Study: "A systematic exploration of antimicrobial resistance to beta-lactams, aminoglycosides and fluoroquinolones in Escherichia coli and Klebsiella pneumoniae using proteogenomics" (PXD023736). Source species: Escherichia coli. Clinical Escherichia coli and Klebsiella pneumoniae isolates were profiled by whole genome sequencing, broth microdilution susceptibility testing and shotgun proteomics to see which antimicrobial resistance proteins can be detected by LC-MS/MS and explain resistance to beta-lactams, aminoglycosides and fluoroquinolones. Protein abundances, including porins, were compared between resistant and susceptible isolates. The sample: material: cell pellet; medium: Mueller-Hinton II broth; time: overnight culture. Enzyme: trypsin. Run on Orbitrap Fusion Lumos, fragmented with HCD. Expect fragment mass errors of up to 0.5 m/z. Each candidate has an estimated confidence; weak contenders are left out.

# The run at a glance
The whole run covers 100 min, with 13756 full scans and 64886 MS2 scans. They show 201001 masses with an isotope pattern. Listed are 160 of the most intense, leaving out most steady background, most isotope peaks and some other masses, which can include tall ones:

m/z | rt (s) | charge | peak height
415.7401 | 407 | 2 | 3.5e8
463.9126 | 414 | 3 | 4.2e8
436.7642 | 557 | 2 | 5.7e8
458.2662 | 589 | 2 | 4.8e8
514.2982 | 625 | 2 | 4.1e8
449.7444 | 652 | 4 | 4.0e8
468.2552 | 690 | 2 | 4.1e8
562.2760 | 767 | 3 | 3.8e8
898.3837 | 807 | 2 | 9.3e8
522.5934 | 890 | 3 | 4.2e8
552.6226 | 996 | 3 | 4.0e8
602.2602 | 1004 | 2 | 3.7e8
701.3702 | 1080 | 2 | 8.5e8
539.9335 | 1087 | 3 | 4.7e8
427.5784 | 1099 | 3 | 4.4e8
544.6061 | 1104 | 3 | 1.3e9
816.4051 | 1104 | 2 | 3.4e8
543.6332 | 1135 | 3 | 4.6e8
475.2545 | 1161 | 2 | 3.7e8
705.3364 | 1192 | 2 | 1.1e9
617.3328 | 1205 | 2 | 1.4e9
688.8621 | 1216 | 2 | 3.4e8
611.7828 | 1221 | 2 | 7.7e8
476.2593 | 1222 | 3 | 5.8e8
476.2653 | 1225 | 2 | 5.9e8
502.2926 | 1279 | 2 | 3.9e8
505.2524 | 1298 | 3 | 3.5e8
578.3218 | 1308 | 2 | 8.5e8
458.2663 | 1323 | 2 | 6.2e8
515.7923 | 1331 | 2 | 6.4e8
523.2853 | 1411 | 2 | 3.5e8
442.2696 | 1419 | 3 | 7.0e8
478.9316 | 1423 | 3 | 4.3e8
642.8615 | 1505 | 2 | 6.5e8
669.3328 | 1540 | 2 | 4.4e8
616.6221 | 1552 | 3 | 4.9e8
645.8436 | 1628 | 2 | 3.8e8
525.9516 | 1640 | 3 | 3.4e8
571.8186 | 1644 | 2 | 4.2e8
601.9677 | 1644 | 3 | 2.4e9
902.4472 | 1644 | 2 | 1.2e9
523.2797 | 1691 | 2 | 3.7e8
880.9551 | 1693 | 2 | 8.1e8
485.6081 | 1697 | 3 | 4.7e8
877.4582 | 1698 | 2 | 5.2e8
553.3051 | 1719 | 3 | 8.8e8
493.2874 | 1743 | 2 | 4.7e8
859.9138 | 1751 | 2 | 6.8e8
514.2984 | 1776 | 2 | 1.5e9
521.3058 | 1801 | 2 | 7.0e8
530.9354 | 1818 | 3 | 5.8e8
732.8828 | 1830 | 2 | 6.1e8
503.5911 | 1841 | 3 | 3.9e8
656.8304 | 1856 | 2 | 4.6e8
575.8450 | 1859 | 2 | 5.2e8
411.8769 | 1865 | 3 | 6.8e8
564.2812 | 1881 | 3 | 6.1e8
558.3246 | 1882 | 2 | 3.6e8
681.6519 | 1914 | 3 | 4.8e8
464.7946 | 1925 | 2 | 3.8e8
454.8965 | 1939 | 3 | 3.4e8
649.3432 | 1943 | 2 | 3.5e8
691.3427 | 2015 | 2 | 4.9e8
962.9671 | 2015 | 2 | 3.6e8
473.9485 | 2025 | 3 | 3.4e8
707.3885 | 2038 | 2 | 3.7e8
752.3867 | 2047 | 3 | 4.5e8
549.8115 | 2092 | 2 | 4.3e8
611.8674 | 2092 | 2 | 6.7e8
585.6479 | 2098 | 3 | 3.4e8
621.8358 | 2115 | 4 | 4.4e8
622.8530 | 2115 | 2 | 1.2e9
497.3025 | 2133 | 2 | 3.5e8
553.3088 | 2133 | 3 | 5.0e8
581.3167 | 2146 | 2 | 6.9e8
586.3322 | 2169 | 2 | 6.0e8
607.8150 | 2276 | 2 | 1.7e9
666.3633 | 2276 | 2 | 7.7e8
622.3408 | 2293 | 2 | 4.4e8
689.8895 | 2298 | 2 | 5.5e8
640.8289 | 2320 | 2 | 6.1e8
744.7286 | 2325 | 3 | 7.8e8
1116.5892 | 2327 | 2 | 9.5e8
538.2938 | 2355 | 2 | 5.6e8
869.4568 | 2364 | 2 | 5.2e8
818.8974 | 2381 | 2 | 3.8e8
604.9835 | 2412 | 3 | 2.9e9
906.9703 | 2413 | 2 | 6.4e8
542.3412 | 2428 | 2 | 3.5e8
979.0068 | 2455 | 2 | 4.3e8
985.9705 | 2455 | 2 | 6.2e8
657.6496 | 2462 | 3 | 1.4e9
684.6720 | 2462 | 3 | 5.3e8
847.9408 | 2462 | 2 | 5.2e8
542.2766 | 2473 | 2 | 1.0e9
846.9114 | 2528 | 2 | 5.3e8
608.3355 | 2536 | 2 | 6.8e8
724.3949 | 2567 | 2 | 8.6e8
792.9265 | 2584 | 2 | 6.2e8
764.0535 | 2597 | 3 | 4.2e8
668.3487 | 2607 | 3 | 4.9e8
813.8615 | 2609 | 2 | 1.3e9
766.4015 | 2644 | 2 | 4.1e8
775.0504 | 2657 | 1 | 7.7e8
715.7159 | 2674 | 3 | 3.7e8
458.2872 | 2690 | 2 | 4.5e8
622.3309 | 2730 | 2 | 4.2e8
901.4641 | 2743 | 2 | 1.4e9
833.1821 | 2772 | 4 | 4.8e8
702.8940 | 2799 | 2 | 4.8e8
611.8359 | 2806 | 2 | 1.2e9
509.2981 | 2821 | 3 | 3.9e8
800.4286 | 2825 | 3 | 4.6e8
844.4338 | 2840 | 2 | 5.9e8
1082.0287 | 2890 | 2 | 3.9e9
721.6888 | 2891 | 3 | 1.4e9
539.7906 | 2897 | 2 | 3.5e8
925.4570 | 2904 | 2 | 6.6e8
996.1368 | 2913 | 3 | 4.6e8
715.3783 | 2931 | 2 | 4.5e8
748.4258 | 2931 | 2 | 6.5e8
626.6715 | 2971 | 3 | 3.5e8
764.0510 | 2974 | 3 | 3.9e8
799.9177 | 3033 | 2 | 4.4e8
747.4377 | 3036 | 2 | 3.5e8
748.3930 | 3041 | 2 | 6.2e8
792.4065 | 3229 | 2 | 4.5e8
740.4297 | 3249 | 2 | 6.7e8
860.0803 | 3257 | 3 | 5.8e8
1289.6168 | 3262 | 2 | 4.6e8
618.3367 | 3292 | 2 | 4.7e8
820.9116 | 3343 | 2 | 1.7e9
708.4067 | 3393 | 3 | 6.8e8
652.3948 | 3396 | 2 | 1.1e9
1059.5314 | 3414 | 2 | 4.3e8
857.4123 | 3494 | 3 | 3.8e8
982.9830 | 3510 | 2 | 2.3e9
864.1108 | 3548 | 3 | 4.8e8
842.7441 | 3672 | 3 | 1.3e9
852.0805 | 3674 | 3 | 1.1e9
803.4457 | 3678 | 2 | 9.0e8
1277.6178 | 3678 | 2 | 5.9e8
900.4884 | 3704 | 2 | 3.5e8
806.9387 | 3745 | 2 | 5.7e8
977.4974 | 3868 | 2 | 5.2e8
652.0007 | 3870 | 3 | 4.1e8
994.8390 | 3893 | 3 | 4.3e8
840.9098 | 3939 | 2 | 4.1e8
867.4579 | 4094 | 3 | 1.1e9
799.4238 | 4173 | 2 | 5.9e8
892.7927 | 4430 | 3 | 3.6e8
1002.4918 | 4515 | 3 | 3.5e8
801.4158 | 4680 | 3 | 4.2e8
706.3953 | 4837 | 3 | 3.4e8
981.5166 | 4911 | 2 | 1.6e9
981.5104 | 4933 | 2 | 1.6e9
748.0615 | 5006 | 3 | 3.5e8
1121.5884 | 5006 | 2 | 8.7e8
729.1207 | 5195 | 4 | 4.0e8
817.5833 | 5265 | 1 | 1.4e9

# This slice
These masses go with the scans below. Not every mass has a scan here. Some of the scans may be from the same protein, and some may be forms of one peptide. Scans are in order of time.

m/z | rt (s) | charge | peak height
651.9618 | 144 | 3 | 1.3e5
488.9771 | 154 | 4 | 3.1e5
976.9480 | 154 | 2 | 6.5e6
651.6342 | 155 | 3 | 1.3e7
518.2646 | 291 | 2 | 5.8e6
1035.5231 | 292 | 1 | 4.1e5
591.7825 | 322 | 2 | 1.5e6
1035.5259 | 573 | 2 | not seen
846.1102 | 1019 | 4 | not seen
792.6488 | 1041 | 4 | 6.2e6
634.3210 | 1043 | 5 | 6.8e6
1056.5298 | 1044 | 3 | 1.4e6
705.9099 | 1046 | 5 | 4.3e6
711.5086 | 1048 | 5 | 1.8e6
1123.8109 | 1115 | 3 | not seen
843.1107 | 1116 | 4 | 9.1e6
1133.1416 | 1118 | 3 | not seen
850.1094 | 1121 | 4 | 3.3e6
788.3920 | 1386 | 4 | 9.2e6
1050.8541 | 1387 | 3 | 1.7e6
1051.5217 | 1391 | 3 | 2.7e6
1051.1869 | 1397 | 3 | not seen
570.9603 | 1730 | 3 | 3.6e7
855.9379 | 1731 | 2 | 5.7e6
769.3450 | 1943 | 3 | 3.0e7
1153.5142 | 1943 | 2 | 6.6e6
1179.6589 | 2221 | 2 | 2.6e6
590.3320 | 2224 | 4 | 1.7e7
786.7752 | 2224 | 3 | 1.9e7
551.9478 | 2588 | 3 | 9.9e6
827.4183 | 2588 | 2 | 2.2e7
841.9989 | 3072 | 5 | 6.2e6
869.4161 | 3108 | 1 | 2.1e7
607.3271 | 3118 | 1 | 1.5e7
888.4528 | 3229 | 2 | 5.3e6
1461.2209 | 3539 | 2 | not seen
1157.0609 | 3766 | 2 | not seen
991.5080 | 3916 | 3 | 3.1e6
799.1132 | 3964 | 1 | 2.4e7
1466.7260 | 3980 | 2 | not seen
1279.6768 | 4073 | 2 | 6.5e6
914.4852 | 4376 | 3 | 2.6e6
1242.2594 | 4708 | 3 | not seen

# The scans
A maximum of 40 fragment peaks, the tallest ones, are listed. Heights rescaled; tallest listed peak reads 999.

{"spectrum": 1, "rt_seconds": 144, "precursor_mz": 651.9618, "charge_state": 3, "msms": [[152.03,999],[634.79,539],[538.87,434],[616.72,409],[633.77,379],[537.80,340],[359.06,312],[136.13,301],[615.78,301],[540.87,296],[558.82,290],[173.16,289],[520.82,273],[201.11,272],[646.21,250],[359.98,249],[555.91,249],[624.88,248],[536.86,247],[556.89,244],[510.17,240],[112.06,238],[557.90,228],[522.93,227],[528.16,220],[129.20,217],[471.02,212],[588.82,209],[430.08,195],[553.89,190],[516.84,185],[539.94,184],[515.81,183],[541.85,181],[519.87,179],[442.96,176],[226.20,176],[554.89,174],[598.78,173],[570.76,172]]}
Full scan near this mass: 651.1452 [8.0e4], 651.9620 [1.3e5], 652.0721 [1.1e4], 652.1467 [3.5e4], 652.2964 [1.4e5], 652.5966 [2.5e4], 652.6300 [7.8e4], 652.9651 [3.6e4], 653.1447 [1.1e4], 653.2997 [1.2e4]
Annotation:
201.11  b2
510.17  y4
646.21  prec-H2O+++
Leading candidate: EAAEKDKVSN(deam)QQDDM(ox)TK
Confidence in the match: very low, 15%
Also possible: EAAEKDKVSNQQ(deam)DDM(ox)TK (very low, 10%); EAAEKDKVSNQ(deam)QDDM(ox)TK (very low, 10%)
These differ only in where the modification sits.

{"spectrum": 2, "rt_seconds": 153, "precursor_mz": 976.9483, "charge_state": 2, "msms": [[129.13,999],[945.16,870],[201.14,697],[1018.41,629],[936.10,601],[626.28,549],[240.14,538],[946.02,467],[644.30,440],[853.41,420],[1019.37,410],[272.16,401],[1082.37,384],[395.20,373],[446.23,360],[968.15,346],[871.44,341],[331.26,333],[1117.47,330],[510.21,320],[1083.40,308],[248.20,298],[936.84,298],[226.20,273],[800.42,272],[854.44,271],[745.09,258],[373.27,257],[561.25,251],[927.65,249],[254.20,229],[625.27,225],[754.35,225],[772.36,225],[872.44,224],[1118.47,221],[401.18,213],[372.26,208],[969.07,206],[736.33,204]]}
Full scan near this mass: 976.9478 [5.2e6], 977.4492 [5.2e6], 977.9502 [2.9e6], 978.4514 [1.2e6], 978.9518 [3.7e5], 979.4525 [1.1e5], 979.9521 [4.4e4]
Annotation:
129.13  y1-H2O
201.14  b2
248.20  y2
254.20  b3-H2O
272.16  b3
373.27  a4
395.20  y3
401.18  b4
510.21  y4
625.27  y5
626.28  b6-H2O
644.30  b6
736.33  y6-NH3
754.35  b7-H2O
772.36  b7
853.41  b8-H2O or b15++
871.44  b8
872.44  b8 isotope
968.15  prec-H2O++
1082.37  y9
1083.40  y9 isotope
Leading candidate: EAAEKDKVSNQQDDM(ox)TK
Confidence in the match: high, 99%
Also possible: none in contention

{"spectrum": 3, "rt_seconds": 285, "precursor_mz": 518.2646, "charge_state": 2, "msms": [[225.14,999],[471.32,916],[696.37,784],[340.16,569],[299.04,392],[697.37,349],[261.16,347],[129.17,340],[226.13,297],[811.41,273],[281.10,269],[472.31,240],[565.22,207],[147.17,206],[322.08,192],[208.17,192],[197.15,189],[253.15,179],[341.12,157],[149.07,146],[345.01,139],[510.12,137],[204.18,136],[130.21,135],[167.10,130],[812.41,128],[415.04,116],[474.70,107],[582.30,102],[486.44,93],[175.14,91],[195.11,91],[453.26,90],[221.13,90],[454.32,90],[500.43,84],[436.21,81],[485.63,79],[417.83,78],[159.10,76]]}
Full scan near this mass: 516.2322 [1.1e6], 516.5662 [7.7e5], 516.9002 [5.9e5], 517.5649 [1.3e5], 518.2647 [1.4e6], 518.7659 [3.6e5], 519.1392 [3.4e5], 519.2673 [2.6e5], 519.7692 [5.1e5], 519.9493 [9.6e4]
Annotation:
129.17  y1-H2O
147.17  y1
197.15  a2
204.18  y2
225.14  b2
261.16  y3
322.08  b3-H2O
340.16  b3
471.32  y5
472.31  y5 isotope
474.70  y9++
565.22  b5
582.30  y6-NH3
696.37  y7
697.37  y7 isotope
811.41  y8
812.41  y8 isotope
Leading candidate: SHDPQPLGGK
Confidence in the match: high, 99%
Also possible: none in contention

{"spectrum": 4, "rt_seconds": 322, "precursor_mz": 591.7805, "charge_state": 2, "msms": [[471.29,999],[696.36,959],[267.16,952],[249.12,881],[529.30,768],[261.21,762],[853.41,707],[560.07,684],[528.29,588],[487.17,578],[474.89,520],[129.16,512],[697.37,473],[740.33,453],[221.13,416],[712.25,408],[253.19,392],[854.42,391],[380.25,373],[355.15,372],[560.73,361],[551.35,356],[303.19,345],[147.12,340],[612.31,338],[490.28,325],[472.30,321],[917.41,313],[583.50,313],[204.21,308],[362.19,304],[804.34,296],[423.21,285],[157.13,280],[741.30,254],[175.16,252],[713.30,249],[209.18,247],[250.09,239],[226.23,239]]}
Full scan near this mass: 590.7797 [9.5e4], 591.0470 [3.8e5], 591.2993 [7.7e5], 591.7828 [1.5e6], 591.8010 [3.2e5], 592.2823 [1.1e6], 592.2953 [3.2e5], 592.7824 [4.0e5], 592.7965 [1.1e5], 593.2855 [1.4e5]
Relative to scan 3, the neutral mass is about 147.03 Da heavier. The peaks in common include scan 3's y1, y2, y3, y5, y7 and y9++. Shifted by that mass: scan 3's b3 to 487.17 (b4 here), b5 to 712.25 (b6 here).
Annotation:
147.12  y1
204.21  y2
261.21  y3
471.29  y5
472.30  y5 isotope
474.89  y9++
487.17  b4
696.36  y7
697.37  y7 isotope
712.25  b6
Leading candidate: M(ox)SHDPQPLGGK
Confidence in the match: high, 99%
Also possible: none in contention

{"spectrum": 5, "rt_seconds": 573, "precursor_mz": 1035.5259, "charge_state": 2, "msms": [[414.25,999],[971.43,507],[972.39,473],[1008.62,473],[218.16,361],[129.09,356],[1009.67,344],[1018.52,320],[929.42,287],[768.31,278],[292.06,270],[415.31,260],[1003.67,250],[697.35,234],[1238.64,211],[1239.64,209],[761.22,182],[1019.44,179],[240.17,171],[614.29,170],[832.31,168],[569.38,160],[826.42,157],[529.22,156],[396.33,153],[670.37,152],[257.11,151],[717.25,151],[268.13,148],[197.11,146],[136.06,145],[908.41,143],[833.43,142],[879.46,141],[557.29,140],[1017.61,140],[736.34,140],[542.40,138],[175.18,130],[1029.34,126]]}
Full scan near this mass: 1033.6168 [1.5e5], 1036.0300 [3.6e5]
Annotation:
129.09  y1-H2O
218.16  y2
292.06  b2
396.33  y4-H2O
414.25  y4
415.31  y4 isotope
529.22  a4
542.40  y5
557.29  b4
614.29  b5
670.37  y6
761.22  b6
826.42  y15++
832.31  b7
929.42  b8
1238.64  y11
Leading candidate: YQQHGM(ox)APLTQEQKPVAK
Confidence in the match: high, 99%
Also possible: none in contention

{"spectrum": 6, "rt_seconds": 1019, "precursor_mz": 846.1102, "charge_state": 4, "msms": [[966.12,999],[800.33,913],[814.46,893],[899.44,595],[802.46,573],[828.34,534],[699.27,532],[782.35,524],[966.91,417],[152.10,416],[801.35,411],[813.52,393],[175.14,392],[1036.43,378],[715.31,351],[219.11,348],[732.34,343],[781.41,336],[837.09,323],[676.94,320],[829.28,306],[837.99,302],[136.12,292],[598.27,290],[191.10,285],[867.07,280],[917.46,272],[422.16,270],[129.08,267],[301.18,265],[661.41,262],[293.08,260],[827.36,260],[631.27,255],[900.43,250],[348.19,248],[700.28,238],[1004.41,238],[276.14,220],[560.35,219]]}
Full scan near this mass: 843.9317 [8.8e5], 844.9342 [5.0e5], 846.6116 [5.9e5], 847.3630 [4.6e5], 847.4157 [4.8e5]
Annotation:
136.12  immonium Y
175.14  y1
560.35  b9-H2O++
598.27  y5
699.27  y6
700.28  y6 isotope
800.33  y7
801.35  y7 isotope
802.46  y14++
828.34  b21+++
867.07  y15++
899.44  y8
900.43  y8 isotope
917.46  y16++
966.12  y17++
1004.41  b8-H2O
1036.43  y9
Leading candidate: MAEENKW(diox)TDNAEPTEDSSDYHVTTSQHAR
Confidence in the match: very low, 25%
Also possible: M(diox)AEENKWTDNAEPTEDSSDYHVTTSQHAR (very low, 10%)
These differ only in where the modification sits.

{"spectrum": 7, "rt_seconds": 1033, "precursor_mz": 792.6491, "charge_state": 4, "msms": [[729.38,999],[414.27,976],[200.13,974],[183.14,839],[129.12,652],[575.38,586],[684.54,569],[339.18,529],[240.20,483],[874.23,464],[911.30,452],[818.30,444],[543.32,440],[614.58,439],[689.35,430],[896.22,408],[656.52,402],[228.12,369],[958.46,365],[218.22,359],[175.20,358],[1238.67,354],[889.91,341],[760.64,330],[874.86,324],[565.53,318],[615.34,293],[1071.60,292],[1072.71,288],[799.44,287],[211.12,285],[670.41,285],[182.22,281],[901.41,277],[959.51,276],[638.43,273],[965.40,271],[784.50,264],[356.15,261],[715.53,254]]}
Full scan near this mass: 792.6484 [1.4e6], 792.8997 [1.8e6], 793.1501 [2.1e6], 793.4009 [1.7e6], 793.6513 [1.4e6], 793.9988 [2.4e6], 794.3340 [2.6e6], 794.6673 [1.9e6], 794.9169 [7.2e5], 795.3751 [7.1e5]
Against scan 5, this peptide measures about 1097.53 Da heavier. Shared peaks include that scan's y2, y4, y6 and y11.
Annotation:
129.12  y1-H2O
200.13  a2 or y2-H2O
211.12  b2-NH3
218.22  y2
228.12  b2
356.15  b3
414.27  y4
670.41  y6
729.38  y13++
784.50  b20-H2O+++
799.44  y7
889.91  y16++
965.40  b16++
1238.67  y11
Leading candidate: QVQQPVM(ox)DRYQQHGM(ox)APLTQEQKPVAK
Confidence in the match: fairly high, 90%
Also possible: none in contention

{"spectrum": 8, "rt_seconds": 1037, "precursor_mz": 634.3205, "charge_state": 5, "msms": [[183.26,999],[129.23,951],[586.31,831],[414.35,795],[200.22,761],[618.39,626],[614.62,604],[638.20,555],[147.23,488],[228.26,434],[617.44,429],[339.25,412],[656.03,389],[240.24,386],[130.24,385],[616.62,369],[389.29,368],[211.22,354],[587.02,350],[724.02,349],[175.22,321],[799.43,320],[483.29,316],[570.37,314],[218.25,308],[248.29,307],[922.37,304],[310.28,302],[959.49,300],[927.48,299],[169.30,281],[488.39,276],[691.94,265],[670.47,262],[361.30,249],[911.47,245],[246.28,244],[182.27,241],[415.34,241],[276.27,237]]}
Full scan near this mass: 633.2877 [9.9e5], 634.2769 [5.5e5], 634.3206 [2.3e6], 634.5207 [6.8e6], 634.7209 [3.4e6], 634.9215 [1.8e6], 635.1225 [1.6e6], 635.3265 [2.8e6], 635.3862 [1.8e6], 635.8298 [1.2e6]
The same neutral mass as scan 7, at another charge and at about the same time. Recurring here: scan 7's b2, y2, y4, y6 and y7.
Annotation:
129.23  y1-H2O
147.23  y1
200.22  a2 or y2-H2O
211.22  b2-NH3
218.25  y2
228.26  b2
339.25  b3-NH3
414.35  y4
415.34  y4 isotope
670.47  y6
799.43  y7
927.48  y8
Leading candidate: QVQQPVM(ox)DRYQQHGM(ox)APLTQEQKPVAK
Confidence in the match: fairly high, 90%
Also possible: none in contention

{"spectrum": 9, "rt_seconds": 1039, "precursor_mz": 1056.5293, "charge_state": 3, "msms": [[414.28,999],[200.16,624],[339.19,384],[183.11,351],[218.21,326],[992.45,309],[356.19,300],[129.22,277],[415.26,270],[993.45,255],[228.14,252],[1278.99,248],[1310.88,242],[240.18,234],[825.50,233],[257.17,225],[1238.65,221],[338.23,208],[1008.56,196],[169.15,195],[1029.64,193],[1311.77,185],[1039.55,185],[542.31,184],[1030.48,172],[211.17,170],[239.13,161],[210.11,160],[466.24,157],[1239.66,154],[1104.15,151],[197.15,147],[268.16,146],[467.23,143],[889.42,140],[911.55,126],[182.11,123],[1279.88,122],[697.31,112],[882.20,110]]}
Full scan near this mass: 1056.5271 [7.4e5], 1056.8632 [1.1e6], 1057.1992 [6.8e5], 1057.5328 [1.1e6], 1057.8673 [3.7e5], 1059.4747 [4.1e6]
The same neutral mass as scan 8, at another charge and at about the same time. Shared peaks include that scan's b2, y2 and y4.
Annotation:
200.16  a2 or y2-H2O
210.11  b2-H2O
211.17  b2-NH3
218.21  y2
228.14  b2
338.23  b3-H2O
339.19  b3-NH3
356.19  b3
414.28  y4
415.26  y4 isotope
466.24  b4-H2O
542.31  y5
1238.65  y11
1239.66  y11 isotope
Leading candidate: QVQQPVM(ox)DRYQQHGM(ox)APLTQEQKPVAK
Confidence in the match: fairly high, 90%
Also possible: none in contention

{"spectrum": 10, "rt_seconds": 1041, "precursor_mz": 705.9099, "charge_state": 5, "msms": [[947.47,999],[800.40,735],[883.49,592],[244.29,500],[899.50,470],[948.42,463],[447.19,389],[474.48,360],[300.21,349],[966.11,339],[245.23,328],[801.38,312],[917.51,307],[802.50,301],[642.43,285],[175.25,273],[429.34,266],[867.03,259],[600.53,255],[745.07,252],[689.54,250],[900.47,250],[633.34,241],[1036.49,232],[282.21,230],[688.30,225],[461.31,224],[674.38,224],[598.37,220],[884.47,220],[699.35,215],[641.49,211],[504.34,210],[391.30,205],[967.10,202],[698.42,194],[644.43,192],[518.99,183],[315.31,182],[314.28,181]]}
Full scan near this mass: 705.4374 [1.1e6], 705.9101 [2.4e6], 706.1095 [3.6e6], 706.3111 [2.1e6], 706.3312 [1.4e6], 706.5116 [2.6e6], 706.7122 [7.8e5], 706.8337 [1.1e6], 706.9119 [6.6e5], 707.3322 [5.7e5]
Annotation:
175.25  y1
504.34  b4
518.99  y9++
598.37  y5
600.53  y10++
633.34  b5
641.49  b10++
644.43  y17+++
698.42  b11++
699.35  y6
745.07  y13++
800.40  y7
801.38  y7 isotope
867.03  y15++
899.50  y8
900.47  y8 isotope
917.51  y16++
966.11  y17++
1036.49  y9
Leading candidate: RM(ox)AEENKW(kyn)TDNAEPTEDSSDYHVTTSQHAR
Confidence in the match: medium, 80%
Also possible: none in contention

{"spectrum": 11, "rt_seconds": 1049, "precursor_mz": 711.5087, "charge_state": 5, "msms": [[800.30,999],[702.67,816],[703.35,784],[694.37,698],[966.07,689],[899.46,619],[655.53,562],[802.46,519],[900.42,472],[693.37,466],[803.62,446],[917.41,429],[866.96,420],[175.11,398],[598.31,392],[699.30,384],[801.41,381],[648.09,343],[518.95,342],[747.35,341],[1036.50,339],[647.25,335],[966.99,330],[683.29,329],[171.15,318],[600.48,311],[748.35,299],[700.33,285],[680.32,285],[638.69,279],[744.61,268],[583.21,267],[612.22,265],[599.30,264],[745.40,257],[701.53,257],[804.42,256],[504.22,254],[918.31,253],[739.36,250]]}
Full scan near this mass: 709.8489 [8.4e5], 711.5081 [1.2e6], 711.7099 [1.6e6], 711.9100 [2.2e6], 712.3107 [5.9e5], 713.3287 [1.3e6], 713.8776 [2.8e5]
Annotation:
175.11  y1
504.22  b4
518.95  y9++
598.31  y5
600.48  y10++
612.22  y16+++
655.53  b10++
699.30  y6
747.35  b6
800.30  y7
801.41  y7 isotope
802.46  y14++
866.96  y15++
899.46  y8
917.41  y16++
966.07  y17++
1036.50  y9
Leading candidate: RM(ox)AEENKW(diox)TDNAEPTEDSSDYHVTTSQHAR
Confidence in the match: medium, 80%
Also possible: none in contention

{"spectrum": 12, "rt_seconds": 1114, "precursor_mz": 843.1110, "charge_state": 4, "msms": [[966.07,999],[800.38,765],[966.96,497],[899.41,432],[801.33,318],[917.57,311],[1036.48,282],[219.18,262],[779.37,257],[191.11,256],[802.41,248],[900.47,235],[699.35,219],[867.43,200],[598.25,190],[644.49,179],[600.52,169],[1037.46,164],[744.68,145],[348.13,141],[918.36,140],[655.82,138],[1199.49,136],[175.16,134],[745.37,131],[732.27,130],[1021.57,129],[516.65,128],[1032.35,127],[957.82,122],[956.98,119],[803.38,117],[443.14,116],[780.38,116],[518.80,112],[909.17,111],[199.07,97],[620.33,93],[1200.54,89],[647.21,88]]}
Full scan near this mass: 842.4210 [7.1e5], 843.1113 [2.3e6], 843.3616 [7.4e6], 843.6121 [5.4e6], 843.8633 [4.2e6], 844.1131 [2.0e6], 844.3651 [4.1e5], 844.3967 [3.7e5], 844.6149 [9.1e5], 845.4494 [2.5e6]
Annotation:
175.16  y1
191.11  a2
219.18  b2
348.13  b3
518.80  y9++
598.25  y5
600.52  y10++
620.33  b10++
644.49  y17+++
655.82  b11++
699.35  y6
800.38  y7
801.33  y7 isotope
899.41  y8
900.47  y8 isotope
917.57  y16++
956.98  y17-H2O++
966.07  y17++
1021.57  y18-H2O++
1036.48  y9
1037.46  y9 isotope
1199.49  y10
1200.54  y10 isotope
Leading candidate: M(ox)AEENKW(kyn)TDNAEPTEDSSDYHVTTSQHAR
Confidence in the match: medium, 80%
Also possible: none in contention

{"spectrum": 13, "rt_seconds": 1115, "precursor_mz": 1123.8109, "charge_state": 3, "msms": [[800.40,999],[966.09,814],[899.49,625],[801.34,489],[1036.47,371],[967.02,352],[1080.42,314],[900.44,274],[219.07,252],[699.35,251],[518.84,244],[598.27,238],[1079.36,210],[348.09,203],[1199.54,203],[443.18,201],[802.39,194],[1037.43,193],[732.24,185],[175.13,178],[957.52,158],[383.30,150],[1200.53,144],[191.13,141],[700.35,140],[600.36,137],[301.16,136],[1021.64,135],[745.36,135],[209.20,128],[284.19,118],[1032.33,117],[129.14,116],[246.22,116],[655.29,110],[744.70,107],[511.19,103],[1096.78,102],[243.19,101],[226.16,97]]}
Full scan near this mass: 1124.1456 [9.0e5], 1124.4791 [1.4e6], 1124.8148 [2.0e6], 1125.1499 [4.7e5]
Annotation:
175.13  y1
191.13  a2
219.07  b2
246.22  y2
348.09  b3
383.30  y3
511.19  y4
518.84  y9++
598.27  y5
600.36  y10++
699.35  y6
700.35  y6 isotope
800.40  y7
801.34  y7 isotope
899.49  y8
900.44  y8 isotope
966.09  y17++
1021.64  y18-H2O++
1036.47  y9
1037.43  y9 isotope
1199.54  y10
1200.53  y10 isotope
Leading candidate: M(ox)AEENKW(kyn)TDNAEPTEDSSDYHVTTSQHAR
Confidence in the match: medium, 75%
Also possible: none in contention

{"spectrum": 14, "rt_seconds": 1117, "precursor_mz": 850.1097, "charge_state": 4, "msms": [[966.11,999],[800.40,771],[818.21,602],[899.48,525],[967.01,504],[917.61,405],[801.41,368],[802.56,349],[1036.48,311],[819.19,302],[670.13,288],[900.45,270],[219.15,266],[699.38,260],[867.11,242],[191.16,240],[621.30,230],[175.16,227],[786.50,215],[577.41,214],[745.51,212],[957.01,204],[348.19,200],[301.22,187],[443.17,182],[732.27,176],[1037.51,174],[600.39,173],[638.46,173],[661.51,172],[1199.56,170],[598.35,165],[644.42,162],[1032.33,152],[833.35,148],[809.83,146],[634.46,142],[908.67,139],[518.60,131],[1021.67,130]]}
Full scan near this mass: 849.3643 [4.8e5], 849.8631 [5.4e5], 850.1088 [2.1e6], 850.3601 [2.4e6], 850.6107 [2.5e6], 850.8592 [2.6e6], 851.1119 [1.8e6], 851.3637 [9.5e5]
Annotation:
175.16  y1
191.16  a2
219.15  b2
348.19  b3
577.41  b9++
598.35  y5
600.39  y10++
634.46  b10++
644.42  y17+++
670.13  b11++
699.38  y6
800.40  y7
801.41  y7 isotope
833.35  b14++
867.11  y15++
899.48  y8
900.45  y8 isotope
917.61  y16++
966.11  y17++
1021.67  y18-H2O++
1036.48  y9
1037.51  y9 isotope
1199.56  y10
Leading candidate: M(ox)AEENKW(diox)TDNAEPTEDSSDYHVTTSQHAR
Confidence in the match: medium, 80%
Also possible: none in contention

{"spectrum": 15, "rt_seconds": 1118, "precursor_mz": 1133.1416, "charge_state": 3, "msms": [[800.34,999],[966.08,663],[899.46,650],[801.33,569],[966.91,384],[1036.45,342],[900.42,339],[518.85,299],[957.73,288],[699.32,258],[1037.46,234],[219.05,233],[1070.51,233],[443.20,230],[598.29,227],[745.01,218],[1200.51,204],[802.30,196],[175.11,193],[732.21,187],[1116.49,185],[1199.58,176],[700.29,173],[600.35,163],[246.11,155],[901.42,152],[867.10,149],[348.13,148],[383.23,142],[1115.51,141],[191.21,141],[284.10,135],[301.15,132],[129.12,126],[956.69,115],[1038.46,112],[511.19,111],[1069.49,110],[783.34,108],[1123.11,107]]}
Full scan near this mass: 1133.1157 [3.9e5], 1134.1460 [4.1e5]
Annotation:
175.11  y1
219.05  b2
246.11  y2
348.13  b3
383.23  y3
511.19  y4
518.85  y9++
598.29  y5
600.35  y10++
699.32  y6
745.01  y13++
800.34  y7
801.33  y7 isotope
867.10  y15++
899.46  y8
900.42  y8 isotope
966.08  y17++
1036.45  y9
1037.46  y9 isotope
1123.11  y20++
1199.58  y10
Leading candidate: M(ox)AEENKW(diox)TDNAEPTEDSSDYHVTTSQHAR
Confidence in the match: medium, 80%
Also possible: none in contention

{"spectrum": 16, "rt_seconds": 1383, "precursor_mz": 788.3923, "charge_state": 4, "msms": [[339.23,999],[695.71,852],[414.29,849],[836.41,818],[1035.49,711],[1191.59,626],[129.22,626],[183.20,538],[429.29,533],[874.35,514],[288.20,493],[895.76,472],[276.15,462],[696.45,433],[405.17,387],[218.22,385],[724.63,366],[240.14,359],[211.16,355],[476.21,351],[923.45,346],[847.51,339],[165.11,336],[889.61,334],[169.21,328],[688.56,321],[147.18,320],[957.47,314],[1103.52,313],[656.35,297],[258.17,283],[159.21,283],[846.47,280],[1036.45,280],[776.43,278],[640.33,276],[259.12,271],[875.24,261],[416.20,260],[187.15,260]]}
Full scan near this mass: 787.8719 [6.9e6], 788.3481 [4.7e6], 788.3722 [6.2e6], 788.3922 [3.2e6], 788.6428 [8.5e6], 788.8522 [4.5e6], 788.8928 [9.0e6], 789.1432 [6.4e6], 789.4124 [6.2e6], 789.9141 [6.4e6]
Against scan 9, the neutral mass is about 17.03 Da lighter. The peaks in common include scan 9's y2 and y4. Moved by the same mass: scan 9's b2 to 211.16, b3 to 339.23.
Annotation:
129.22  y1-H2O
147.18  y1
159.21  y3++
183.20  a2
211.16  b2
218.22  y2
339.23  b3
414.29  y4
895.76  y23+++
1035.49  y18++
Leading candidate: (pyro)-QVQQPVM(ox)DRYQQHGM(ox)APLTQEQKPVAK
Confidence in the match: fairly high, 90%
Also possible: none in contention

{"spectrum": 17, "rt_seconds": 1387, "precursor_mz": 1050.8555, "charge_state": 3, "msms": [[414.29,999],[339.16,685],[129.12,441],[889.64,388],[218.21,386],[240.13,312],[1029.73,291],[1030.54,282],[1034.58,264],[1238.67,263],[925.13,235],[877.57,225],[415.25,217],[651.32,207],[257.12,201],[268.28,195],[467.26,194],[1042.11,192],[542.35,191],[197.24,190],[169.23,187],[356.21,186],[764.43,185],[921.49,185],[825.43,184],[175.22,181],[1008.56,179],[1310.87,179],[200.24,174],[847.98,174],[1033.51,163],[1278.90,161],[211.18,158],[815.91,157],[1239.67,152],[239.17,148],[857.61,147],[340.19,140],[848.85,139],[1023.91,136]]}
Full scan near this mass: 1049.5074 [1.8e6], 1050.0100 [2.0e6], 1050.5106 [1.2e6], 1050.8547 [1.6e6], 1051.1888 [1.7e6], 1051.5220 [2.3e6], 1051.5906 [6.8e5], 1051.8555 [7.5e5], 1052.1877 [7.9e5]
Same neutral mass as scan 16, at another charge and at about the same time. Recurring here: scan 16's b2, b3, y2 and y4.
Annotation:
129.12  y1-H2O
211.18  b2
218.21  y2
339.16  b3
414.29  y4
415.25  y4 isotope
467.26  b4
542.35  y5
847.98  b14++
889.64  y16++ or y23-H2O+++
921.49  b15++
1238.67  y11
1239.67  y11 isotope
Leading candidate: (pyro)-QVQQPVM(ox)DRYQQHGM(ox)APLTQEQKPVAK
Confidence in the match: fairly high, 90%
Also possible: none in contention

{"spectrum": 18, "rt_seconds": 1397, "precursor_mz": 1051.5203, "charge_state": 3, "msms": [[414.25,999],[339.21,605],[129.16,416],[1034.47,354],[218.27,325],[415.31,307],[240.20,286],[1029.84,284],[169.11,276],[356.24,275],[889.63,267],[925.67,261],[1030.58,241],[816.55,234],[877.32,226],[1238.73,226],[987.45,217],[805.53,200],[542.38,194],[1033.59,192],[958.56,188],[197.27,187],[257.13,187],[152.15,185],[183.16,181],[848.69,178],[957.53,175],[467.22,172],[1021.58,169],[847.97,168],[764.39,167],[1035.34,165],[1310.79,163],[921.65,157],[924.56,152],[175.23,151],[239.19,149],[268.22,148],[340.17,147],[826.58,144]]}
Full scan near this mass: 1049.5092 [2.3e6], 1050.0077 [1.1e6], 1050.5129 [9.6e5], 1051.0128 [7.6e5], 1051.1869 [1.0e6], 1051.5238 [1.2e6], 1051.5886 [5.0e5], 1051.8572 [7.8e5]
Annotation:
129.16  y1-H2O
218.27  y2
339.21  b3-NH3
356.24  b3
414.25  y4
415.31  y4 isotope
467.22  b4-NH3
542.38  y5
826.58  y15++
848.69  b14++
957.53  b16++
1029.84  y9
1310.79  y12
Leading candidate: QVQQPVMDRYQQHGM(ox)APLTQEQ(deam)KPVAK
Confidence in the match: very low, 30%
Also possible: QVQQPVMDRYQQHGM(ox)APLTQ(deam)EQKPVAK (very low, 25%); QVQQPVMDRYQQHGM(ox)APLTQEQKPVAK with an M+1 precursor (very low, 15%)

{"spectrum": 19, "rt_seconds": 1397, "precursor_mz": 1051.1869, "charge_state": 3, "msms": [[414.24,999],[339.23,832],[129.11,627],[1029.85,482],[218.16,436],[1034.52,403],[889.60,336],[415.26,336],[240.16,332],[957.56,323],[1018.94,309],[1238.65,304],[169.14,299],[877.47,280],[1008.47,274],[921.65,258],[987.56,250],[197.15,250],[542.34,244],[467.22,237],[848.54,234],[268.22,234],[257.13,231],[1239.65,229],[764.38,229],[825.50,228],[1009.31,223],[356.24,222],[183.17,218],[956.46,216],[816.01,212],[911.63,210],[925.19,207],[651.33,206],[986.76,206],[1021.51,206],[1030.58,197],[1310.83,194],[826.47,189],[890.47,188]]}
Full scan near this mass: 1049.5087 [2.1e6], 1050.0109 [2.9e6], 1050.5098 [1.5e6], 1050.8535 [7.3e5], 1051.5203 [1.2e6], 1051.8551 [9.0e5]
Against scan 9, the neutral mass is about 16.03 Da lighter. Shared peaks include scan 9's b3, y2, y4, y5 and y11.
Annotation:
129.11  y1-H2O
218.16  y2
339.23  b3-NH3
356.24  b3
414.24  y4
415.26  y4 isotope
467.22  b4-NH3
542.34  y5
848.54  b14++
889.60  y16++
957.56  b16++
1238.65  y11
1239.65  y11 isotope
Leading candidate: QVQQPVMDRYQQHGM(ox)APLTQEQKPVAK
Confidence in the match: low, 60%
Also possible: QVQQPVM(ox)DRYQQHGMAPLTQEQKPVAK (very low, 25%)
These differ only in where the modification sits.

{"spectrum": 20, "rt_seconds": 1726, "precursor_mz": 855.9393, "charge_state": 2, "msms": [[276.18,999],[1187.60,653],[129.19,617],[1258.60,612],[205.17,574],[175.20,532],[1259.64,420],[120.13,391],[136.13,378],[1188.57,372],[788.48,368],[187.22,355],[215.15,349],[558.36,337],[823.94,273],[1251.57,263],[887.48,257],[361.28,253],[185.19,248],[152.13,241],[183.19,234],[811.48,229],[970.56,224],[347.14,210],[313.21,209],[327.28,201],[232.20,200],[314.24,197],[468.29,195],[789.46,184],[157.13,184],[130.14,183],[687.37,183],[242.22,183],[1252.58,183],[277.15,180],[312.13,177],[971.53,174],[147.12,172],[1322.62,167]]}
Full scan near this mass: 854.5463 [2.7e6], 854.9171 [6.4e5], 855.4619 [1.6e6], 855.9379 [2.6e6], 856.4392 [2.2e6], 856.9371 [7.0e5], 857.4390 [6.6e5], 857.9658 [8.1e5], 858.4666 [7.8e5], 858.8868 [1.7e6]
Annotation:
157.13  y1-H2O
175.20  y1
187.22  b2-H2O
205.17  b2
276.18  b3
361.28  a4
558.36  y5
687.37  y6
788.48  y7
789.46  y7 isotope
887.48  y8
1251.57  y11
1252.58  y11 isotope
1322.62  y12
Leading candidate: FGAIAGC(cam)M(ox)VTEGVVKR
Confidence in the match: high, 99%
Also possible: none in contention

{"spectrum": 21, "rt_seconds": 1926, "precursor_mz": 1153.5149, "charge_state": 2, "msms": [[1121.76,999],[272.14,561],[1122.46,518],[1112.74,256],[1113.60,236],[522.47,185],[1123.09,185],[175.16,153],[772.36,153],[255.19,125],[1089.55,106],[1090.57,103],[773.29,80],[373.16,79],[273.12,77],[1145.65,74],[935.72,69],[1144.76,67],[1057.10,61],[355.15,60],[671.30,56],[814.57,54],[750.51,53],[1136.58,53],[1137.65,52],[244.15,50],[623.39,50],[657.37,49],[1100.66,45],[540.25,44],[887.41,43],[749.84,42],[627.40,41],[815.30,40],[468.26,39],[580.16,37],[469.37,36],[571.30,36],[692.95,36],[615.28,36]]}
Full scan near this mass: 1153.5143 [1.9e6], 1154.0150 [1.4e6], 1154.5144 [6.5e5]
Annotation:
175.16  y1
244.15  b2
255.19  y2-NH3
272.14  y2
355.15  b3-H2O
373.16  b3
468.26  b4-H2O
522.47  y10++
615.28  b5
623.39  y12++
671.30  y7
772.36  y8
773.29  y8 isotope
815.30  b7
887.41  y9
Leading candidate: ENELEEAVM(ox)SDRDTGAAAEPR
Confidence in the match: high, 99%
Also possible: none in contention

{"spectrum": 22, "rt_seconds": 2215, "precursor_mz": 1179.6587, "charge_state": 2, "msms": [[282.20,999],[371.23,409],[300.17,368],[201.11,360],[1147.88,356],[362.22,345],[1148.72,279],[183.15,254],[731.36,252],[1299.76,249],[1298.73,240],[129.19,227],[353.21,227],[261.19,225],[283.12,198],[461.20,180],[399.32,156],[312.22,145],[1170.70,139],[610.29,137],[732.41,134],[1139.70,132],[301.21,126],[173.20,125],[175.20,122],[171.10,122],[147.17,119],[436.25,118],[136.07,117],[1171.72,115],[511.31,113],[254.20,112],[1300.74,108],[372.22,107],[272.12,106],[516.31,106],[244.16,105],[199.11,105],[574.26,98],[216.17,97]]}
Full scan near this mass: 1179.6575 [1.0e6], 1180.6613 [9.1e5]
Annotation:
129.19  y1-H2O
147.17  y1
173.20  a2
183.15  b2-H2O
201.11  b2
244.16  y2-NH3
261.19  y2
272.12  a3
282.20  b3-H2O
300.17  b3
362.22  y3
371.23  a4
399.32  b4
461.20  y4
574.26  y5
610.29  b7-H2O
1298.73  y11
Leading candidate: VTVVATGIGM(ox)DKRPEITLVTNK
Confidence in the match: fairly high, 90%
Also possible: none in contention

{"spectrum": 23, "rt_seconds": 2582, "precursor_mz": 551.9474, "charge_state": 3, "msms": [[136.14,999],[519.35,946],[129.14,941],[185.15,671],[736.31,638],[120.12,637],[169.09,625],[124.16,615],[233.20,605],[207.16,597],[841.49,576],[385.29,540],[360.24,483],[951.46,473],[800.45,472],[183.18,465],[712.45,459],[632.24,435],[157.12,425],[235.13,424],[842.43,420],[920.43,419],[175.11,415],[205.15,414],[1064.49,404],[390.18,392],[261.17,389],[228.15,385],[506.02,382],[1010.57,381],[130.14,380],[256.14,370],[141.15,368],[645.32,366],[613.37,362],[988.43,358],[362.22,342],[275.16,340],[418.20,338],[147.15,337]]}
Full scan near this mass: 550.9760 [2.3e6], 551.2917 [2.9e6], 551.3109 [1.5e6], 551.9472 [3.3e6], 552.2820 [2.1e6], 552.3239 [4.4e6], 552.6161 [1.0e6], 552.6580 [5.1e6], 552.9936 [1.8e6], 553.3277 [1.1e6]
Annotation:
120.12  immonium F
157.12  y1-H2O
175.11  y1
205.15  b2
360.24  y3
951.46  y8
1064.49  y9
Leading candidate: GM(ox)ASGAVIESFLDKGR
Confidence in the match: fairly high, 90%
Also possible: none in contention

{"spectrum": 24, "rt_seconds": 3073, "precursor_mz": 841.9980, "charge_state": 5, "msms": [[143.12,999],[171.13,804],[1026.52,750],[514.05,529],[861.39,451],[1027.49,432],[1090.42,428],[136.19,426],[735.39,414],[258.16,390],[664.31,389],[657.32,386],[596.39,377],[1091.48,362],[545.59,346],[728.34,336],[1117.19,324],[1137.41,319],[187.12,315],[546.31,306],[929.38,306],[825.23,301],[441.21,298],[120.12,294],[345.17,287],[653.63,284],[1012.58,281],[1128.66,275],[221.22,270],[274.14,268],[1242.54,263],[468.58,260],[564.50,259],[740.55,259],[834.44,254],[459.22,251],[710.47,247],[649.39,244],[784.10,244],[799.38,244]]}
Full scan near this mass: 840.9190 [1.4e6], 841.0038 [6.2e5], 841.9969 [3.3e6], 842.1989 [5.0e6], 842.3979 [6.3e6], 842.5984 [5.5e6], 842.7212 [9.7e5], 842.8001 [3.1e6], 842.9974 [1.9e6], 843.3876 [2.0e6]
Annotation:
120.12  immonium F
136.19  immonium Y
143.12  a2
171.13  b2
258.16  b3
596.39  y11++
657.32  y5
710.47  y13++
728.34  y6
784.10  y14++
799.38  y7
834.44  y15++
1090.42  y10
1091.48  y10 isotope
Leading candidate: VASGEAGGITQHIGAYHVETENGM(ox)ITFLDTPGHAAFTSM(ox)R
Confidence in the match: fairly high, 90%
Also possible: none in contention

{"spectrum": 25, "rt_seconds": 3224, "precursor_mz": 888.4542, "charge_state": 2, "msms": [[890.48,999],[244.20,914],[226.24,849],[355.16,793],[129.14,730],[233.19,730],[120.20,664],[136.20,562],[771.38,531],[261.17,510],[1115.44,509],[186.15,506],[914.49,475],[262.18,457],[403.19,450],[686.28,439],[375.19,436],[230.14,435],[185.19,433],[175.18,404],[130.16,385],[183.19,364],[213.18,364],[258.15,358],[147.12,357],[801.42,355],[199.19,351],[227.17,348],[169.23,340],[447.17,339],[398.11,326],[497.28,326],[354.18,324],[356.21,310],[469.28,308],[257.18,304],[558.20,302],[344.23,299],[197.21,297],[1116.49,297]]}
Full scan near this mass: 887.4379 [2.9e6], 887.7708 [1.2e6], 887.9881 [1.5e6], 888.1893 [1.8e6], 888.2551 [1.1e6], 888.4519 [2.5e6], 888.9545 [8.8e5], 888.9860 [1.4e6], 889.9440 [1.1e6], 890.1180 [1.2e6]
Annotation: no assignments
Leading candidate: unassigned

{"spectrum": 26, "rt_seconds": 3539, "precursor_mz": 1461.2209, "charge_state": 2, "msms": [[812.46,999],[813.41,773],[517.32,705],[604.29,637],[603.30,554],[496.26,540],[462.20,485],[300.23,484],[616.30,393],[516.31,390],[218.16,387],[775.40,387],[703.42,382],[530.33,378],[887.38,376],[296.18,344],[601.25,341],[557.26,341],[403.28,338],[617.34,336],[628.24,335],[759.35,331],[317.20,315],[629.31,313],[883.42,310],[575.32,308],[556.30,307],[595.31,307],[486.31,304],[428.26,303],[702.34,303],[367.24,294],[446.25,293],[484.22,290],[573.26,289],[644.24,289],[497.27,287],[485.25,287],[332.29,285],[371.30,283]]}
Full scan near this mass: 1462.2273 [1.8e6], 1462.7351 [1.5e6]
Annotation:
218.16  y2
317.20  y3
367.24  b4-H2O
446.25  y4
517.32  y5
616.30  y6
628.24  b7
775.40  b8
812.46  y8
883.42  y9
Leading candidate: AALEGADM(ox)VFIAAGM(ox)GGGTGTGAAPVVAEVAK
Confidence in the match: fairly high, 90%
Also possible: none in contention

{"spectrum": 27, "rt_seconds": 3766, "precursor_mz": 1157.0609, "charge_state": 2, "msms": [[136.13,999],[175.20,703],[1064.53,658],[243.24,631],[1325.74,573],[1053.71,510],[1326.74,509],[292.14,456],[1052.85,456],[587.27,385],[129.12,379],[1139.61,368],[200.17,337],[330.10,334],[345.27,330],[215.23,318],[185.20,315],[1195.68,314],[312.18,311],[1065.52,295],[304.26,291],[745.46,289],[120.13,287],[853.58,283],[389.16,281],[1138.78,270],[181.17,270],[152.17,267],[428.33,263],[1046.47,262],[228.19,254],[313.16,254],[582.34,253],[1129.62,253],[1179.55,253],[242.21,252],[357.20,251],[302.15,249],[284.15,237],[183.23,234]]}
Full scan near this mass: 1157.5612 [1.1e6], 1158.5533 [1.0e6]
Annotation:
120.13  immonium F
175.20  y1
228.19  b3-H2O
345.27  y3
745.46  y7
1046.47  y10
Leading candidate: STGADFGC(cam)QPVM(ox)SLTSSLIAVR
Confidence in the match: low, 50%
Also possible: none in contention

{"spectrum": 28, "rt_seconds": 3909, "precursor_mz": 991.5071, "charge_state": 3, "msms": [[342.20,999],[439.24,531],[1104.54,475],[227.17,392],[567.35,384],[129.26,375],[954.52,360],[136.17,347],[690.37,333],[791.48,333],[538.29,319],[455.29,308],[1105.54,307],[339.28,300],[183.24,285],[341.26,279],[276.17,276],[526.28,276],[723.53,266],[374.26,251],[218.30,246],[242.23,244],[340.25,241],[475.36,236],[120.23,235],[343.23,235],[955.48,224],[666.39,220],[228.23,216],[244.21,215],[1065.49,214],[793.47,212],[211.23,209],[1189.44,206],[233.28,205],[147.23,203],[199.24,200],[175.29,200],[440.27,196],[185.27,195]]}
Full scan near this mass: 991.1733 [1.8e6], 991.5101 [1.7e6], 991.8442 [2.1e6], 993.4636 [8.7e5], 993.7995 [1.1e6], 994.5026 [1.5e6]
Annotation:
120.23  immonium F
136.17  immonium Y
147.23  y1
218.30  y2
276.17  b2
374.26  y4
439.24  b3
440.27  b3 isotope
475.36  y5
538.29  b4
666.39  b5
690.37  y8
723.53  b12++
791.48  y9
954.52  y10
955.48  y10 isotope
1065.49  y11-NH3
1104.54  b9
1105.54  b9 isotope
Leading candidate: M(ox)QYVKPELVPEDLAFLQYTGGTTGVAK with an M+1 precursor
Confidence in the match: medium, 80%
Also possible: M(ox)QYVKPELVPEDLAFLQ(deam)YTGGTTGVAK (very low, 5%)

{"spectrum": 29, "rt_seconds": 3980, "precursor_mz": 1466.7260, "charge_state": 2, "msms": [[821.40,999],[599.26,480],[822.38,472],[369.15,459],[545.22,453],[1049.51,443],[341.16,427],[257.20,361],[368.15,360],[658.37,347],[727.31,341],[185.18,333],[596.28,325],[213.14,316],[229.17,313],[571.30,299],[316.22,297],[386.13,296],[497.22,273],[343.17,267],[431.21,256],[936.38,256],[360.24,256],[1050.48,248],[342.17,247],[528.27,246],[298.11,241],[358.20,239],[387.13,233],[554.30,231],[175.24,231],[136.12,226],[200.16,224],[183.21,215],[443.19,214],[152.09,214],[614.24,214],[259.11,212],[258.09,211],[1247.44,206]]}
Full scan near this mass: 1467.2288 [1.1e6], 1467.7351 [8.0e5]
Annotation:
136.12  immonium Y
175.24  y1
185.18  a2
213.14  b2
343.17  y3-NH3
360.24  y3
431.21  y4
443.19  a4
528.27  b5
545.22  y5
571.30  a6
599.26  b6
658.37  y6
727.31  b7
821.40  y7
822.38  y7 isotope
936.38  y8
1049.51  y9
1050.48  y9 isotope
Leading candidate: LVEEGAQVSAGQPILEM(ox)DLDYLNANAR
Confidence in the match: high, 99%
Also possible: none in contention

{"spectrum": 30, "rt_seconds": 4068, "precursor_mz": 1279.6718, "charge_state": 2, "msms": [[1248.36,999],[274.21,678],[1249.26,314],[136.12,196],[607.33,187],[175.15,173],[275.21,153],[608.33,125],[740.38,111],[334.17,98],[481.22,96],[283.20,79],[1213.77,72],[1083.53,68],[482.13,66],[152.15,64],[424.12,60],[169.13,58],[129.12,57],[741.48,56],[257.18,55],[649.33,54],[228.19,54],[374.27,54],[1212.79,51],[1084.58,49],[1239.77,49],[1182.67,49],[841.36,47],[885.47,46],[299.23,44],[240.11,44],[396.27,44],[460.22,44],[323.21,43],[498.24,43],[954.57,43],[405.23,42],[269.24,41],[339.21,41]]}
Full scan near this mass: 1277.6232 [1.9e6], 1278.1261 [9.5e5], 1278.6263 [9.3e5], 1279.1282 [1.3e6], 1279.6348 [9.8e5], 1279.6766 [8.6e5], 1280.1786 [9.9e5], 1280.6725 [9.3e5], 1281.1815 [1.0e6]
Annotation:
129.12  b2
175.15  y1
228.19  b3
257.18  y2-NH3
274.21  y2
339.21  b4-NH3
396.27  b5-NH3
460.22  y4
498.24  a6
607.33  y5
Leading candidate: GAVQGIAELITRPGLM(ox)NVDFADVR
Confidence in the match: fairly high, 90%
Also possible: none in contention

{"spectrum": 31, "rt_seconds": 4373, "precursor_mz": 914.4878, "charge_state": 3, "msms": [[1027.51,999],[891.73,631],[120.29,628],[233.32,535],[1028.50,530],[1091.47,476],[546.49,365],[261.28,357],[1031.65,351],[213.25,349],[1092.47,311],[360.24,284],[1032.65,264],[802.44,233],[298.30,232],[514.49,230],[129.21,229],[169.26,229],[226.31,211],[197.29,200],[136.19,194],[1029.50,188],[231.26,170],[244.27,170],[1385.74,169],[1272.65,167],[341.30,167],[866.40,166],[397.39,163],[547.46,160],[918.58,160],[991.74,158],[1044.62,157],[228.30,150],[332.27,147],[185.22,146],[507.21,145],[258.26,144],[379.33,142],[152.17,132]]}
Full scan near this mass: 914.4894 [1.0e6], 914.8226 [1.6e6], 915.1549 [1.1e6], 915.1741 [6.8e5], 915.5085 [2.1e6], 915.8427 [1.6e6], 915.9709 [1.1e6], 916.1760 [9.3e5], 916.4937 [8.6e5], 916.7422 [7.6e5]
Annotation:
120.29  immonium F
226.31  b2 or y3++
261.28  b5++
546.49  y9++
866.40  y7
918.58  b9
1031.65  b10
1032.65  b10 isotope
1091.47  y9
1092.47  y9 isotope
Leading candidate: KPVPVLNIGLPDFFIPQGTQEEM(ox)R
Confidence in the match: fairly high, 90%
Also possible: none in contention

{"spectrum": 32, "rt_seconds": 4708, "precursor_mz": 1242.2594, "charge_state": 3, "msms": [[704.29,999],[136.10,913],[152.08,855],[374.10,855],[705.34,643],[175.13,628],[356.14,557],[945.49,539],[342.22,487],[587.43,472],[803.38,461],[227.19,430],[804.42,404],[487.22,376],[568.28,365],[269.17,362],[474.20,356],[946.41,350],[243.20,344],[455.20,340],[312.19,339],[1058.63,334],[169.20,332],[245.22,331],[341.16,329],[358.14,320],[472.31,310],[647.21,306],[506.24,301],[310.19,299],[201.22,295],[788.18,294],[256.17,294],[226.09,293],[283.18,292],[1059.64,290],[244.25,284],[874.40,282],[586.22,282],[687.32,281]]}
Annotation:
136.10  immonium Y
245.22  b2 or y4++
356.14  y3-H2O or b3-H2O
374.10  y3 or b3
487.22  b4
568.28  b5-H2O
586.22  b5
647.21  y6
687.32  b6
704.29  y7
803.38  y8
874.40  y9
945.49  y10 or b8
1058.63  y11
Leading candidate: EDEIVTEEANSNTEEGLNQLATNYIAAVGGTDNLK with an M+2 precursor
Confidence in the match: medium, 65%
Also possible: EDEIVTEEANSNTEEGLNQLATNYIAAVGGTDN(deam)LK with an M+1 precursor (very low, 5%)
The extra dalton could be deamidation or an isotope peak.

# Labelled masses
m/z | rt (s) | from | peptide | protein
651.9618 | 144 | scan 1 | EAAEKDKVSN(deam)QQDDM(ox)TK (only a guess) | infB, if the peptide is right
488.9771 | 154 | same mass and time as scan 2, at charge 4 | EAAEKDKVSNQQDDM(ox)TK | infB
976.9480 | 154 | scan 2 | EAAEKDKVSNQQDDM(ox)TK | infB
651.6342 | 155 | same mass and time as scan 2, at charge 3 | EAAEKDKVSNQQDDM(ox)TK | infB
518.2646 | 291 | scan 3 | SHDPQPLGGK | hybB
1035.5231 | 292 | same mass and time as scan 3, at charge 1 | SHDPQPLGGK | hybB
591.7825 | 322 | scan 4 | M(ox)SHDPQPLGGK | hybB
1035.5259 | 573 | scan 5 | YQQHGM(ox)APLTQEQKPVAK | ftsZ
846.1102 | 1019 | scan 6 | MAEENKW(diox)TDNAEPTEDSSDYHVTTSQHAR (only a guess) | infB, if the peptide is right
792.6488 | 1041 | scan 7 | QVQQPVM(ox)DRYQQHGM(ox)APLTQEQKPVAK | ftsZ
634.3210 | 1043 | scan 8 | QVQQPVM(ox)DRYQQHGM(ox)APLTQEQKPVAK | ftsZ
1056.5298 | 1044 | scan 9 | QVQQPVM(ox)DRYQQHGM(ox)APLTQEQKPVAK | ftsZ
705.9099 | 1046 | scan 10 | RM(ox)AEENKW(kyn)TDNAEPTEDSSDYHVTTSQHAR (uncertain) | infB, if the peptide is right
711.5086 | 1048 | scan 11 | RM(ox)AEENKW(diox)TDNAEPTEDSSDYHVTTSQHAR (uncertain) | infB, if the peptide is right
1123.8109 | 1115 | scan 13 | M(ox)AEENKW(kyn)TDNAEPTEDSSDYHVTTSQHAR (uncertain) | infB, if the peptide is right
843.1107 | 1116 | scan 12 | M(ox)AEENKW(kyn)TDNAEPTEDSSDYHVTTSQHAR (uncertain) | infB, if the peptide is right
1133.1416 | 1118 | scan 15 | M(ox)AEENKW(diox)TDNAEPTEDSSDYHVTTSQHAR (uncertain) | infB, if the peptide is right
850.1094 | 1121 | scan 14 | M(ox)AEENKW(diox)TDNAEPTEDSSDYHVTTSQHAR (uncertain) | infB, if the peptide is right
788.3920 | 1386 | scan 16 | (pyro)-QVQQPVM(ox)DRYQQHGM(ox)APLTQEQKPVAK | ftsZ
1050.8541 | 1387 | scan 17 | (pyro)-QVQQPVM(ox)DRYQQHGM(ox)APLTQEQKPVAK | ftsZ
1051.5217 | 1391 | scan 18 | QVQQPVMDRYQQHGM(ox)APLTQEQ(deam)KPVAK (only a guess) | ftsZ, if the peptide is right
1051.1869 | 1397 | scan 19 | QVQQPVMDRYQQHGM(ox)APLTQEQKPVAK (site uncertain) | ftsZ
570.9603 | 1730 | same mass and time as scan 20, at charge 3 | FGAIAGC(cam)M(ox)VTEGVVKR | infB
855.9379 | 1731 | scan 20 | FGAIAGC(cam)M(ox)VTEGVVKR | infB
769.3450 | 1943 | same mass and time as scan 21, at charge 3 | ENELEEAVM(ox)SDRDTGAAAEPR | infB
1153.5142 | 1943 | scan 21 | ENELEEAVM(ox)SDRDTGAAAEPR | infB
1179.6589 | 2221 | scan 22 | VTVVATGIGM(ox)DKRPEITLVTNK | ftsZ
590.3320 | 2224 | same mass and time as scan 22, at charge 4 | VTVVATGIGM(ox)DKRPEITLVTNK | ftsZ
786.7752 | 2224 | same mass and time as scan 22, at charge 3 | VTVVATGIGM(ox)DKRPEITLVTNK | ftsZ
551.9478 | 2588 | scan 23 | GM(ox)ASGAVIESFLDKGR | infB
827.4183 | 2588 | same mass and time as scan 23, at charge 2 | GM(ox)ASGAVIESFLDKGR | infB
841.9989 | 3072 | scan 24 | VASGEAGGITQHIGAYHVETENGM(ox)ITFLDTPGHAAFTSM(ox)R | infB
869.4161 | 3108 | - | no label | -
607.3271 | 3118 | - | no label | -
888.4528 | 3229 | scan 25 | no label | -
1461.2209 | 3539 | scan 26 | AALEGADM(ox)VFIAAGM(ox)GGGTGTGAAPVVAEVAK | ftsZ
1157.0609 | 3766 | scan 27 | STGADFGC(cam)QPVM(ox)SLTSSLIAVR (only a guess) | alr, if the peptide is right
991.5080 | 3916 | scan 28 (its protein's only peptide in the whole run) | M(ox)QYVKPELVPEDLAFLQYTGGTTGVAK with an M+1 precursor (modification uncertain) | fadD (rests on one peptide)
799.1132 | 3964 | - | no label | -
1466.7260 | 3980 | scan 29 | LVEEGAQVSAGQPILEM(ox)DLDYLNANAR | PTS N-acetyl glucosamine transporter subunit IIABC (A0AAN1E564)
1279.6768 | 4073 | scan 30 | GAVQGIAELITRPGLM(ox)NVDFADVR | ftsZ
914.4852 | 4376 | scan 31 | KPVPVLNIGLPDFFIPQGTQEEM(ox)R | dxs
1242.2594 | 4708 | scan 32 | EDEIVTEEANSNTEEGLNQLATNYIAAVGGTDNLK with an M+2 precursor (uncertain) | PTS N-acetyl glucosamine transporter subunit IIABC (A0AAN1E564), if the peptide is right

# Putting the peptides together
- Scans 2, 20, 21, 23 and 24: 5 peptides of Translation initiation factor IF-2 (infB, P0A706). These scans cover residues 151-167, 370-390, 416-455, 563-578 and 809-824 of its 890 residues. Scans 1, 6, 10, 11, 12, 13, 14 and 15 may belong here too.
- Scans 3 and 4: 2 peptides of Probable Ni/Fe-hydrogenase 2 b-type cytochrome subunit (hybB, P37180). These scans cover residues 1-11 of its 392 residues.
- Scans 5, 7, 8, 9, 16, 17, 19, 22, 26 and 30: 5 peptides of Cell division protein FtsZ (ftsZ, P0A9A8). These scans cover residues 90-121, 191-214 and 308-356 of its 383 residues. Scan 18 may belong here too.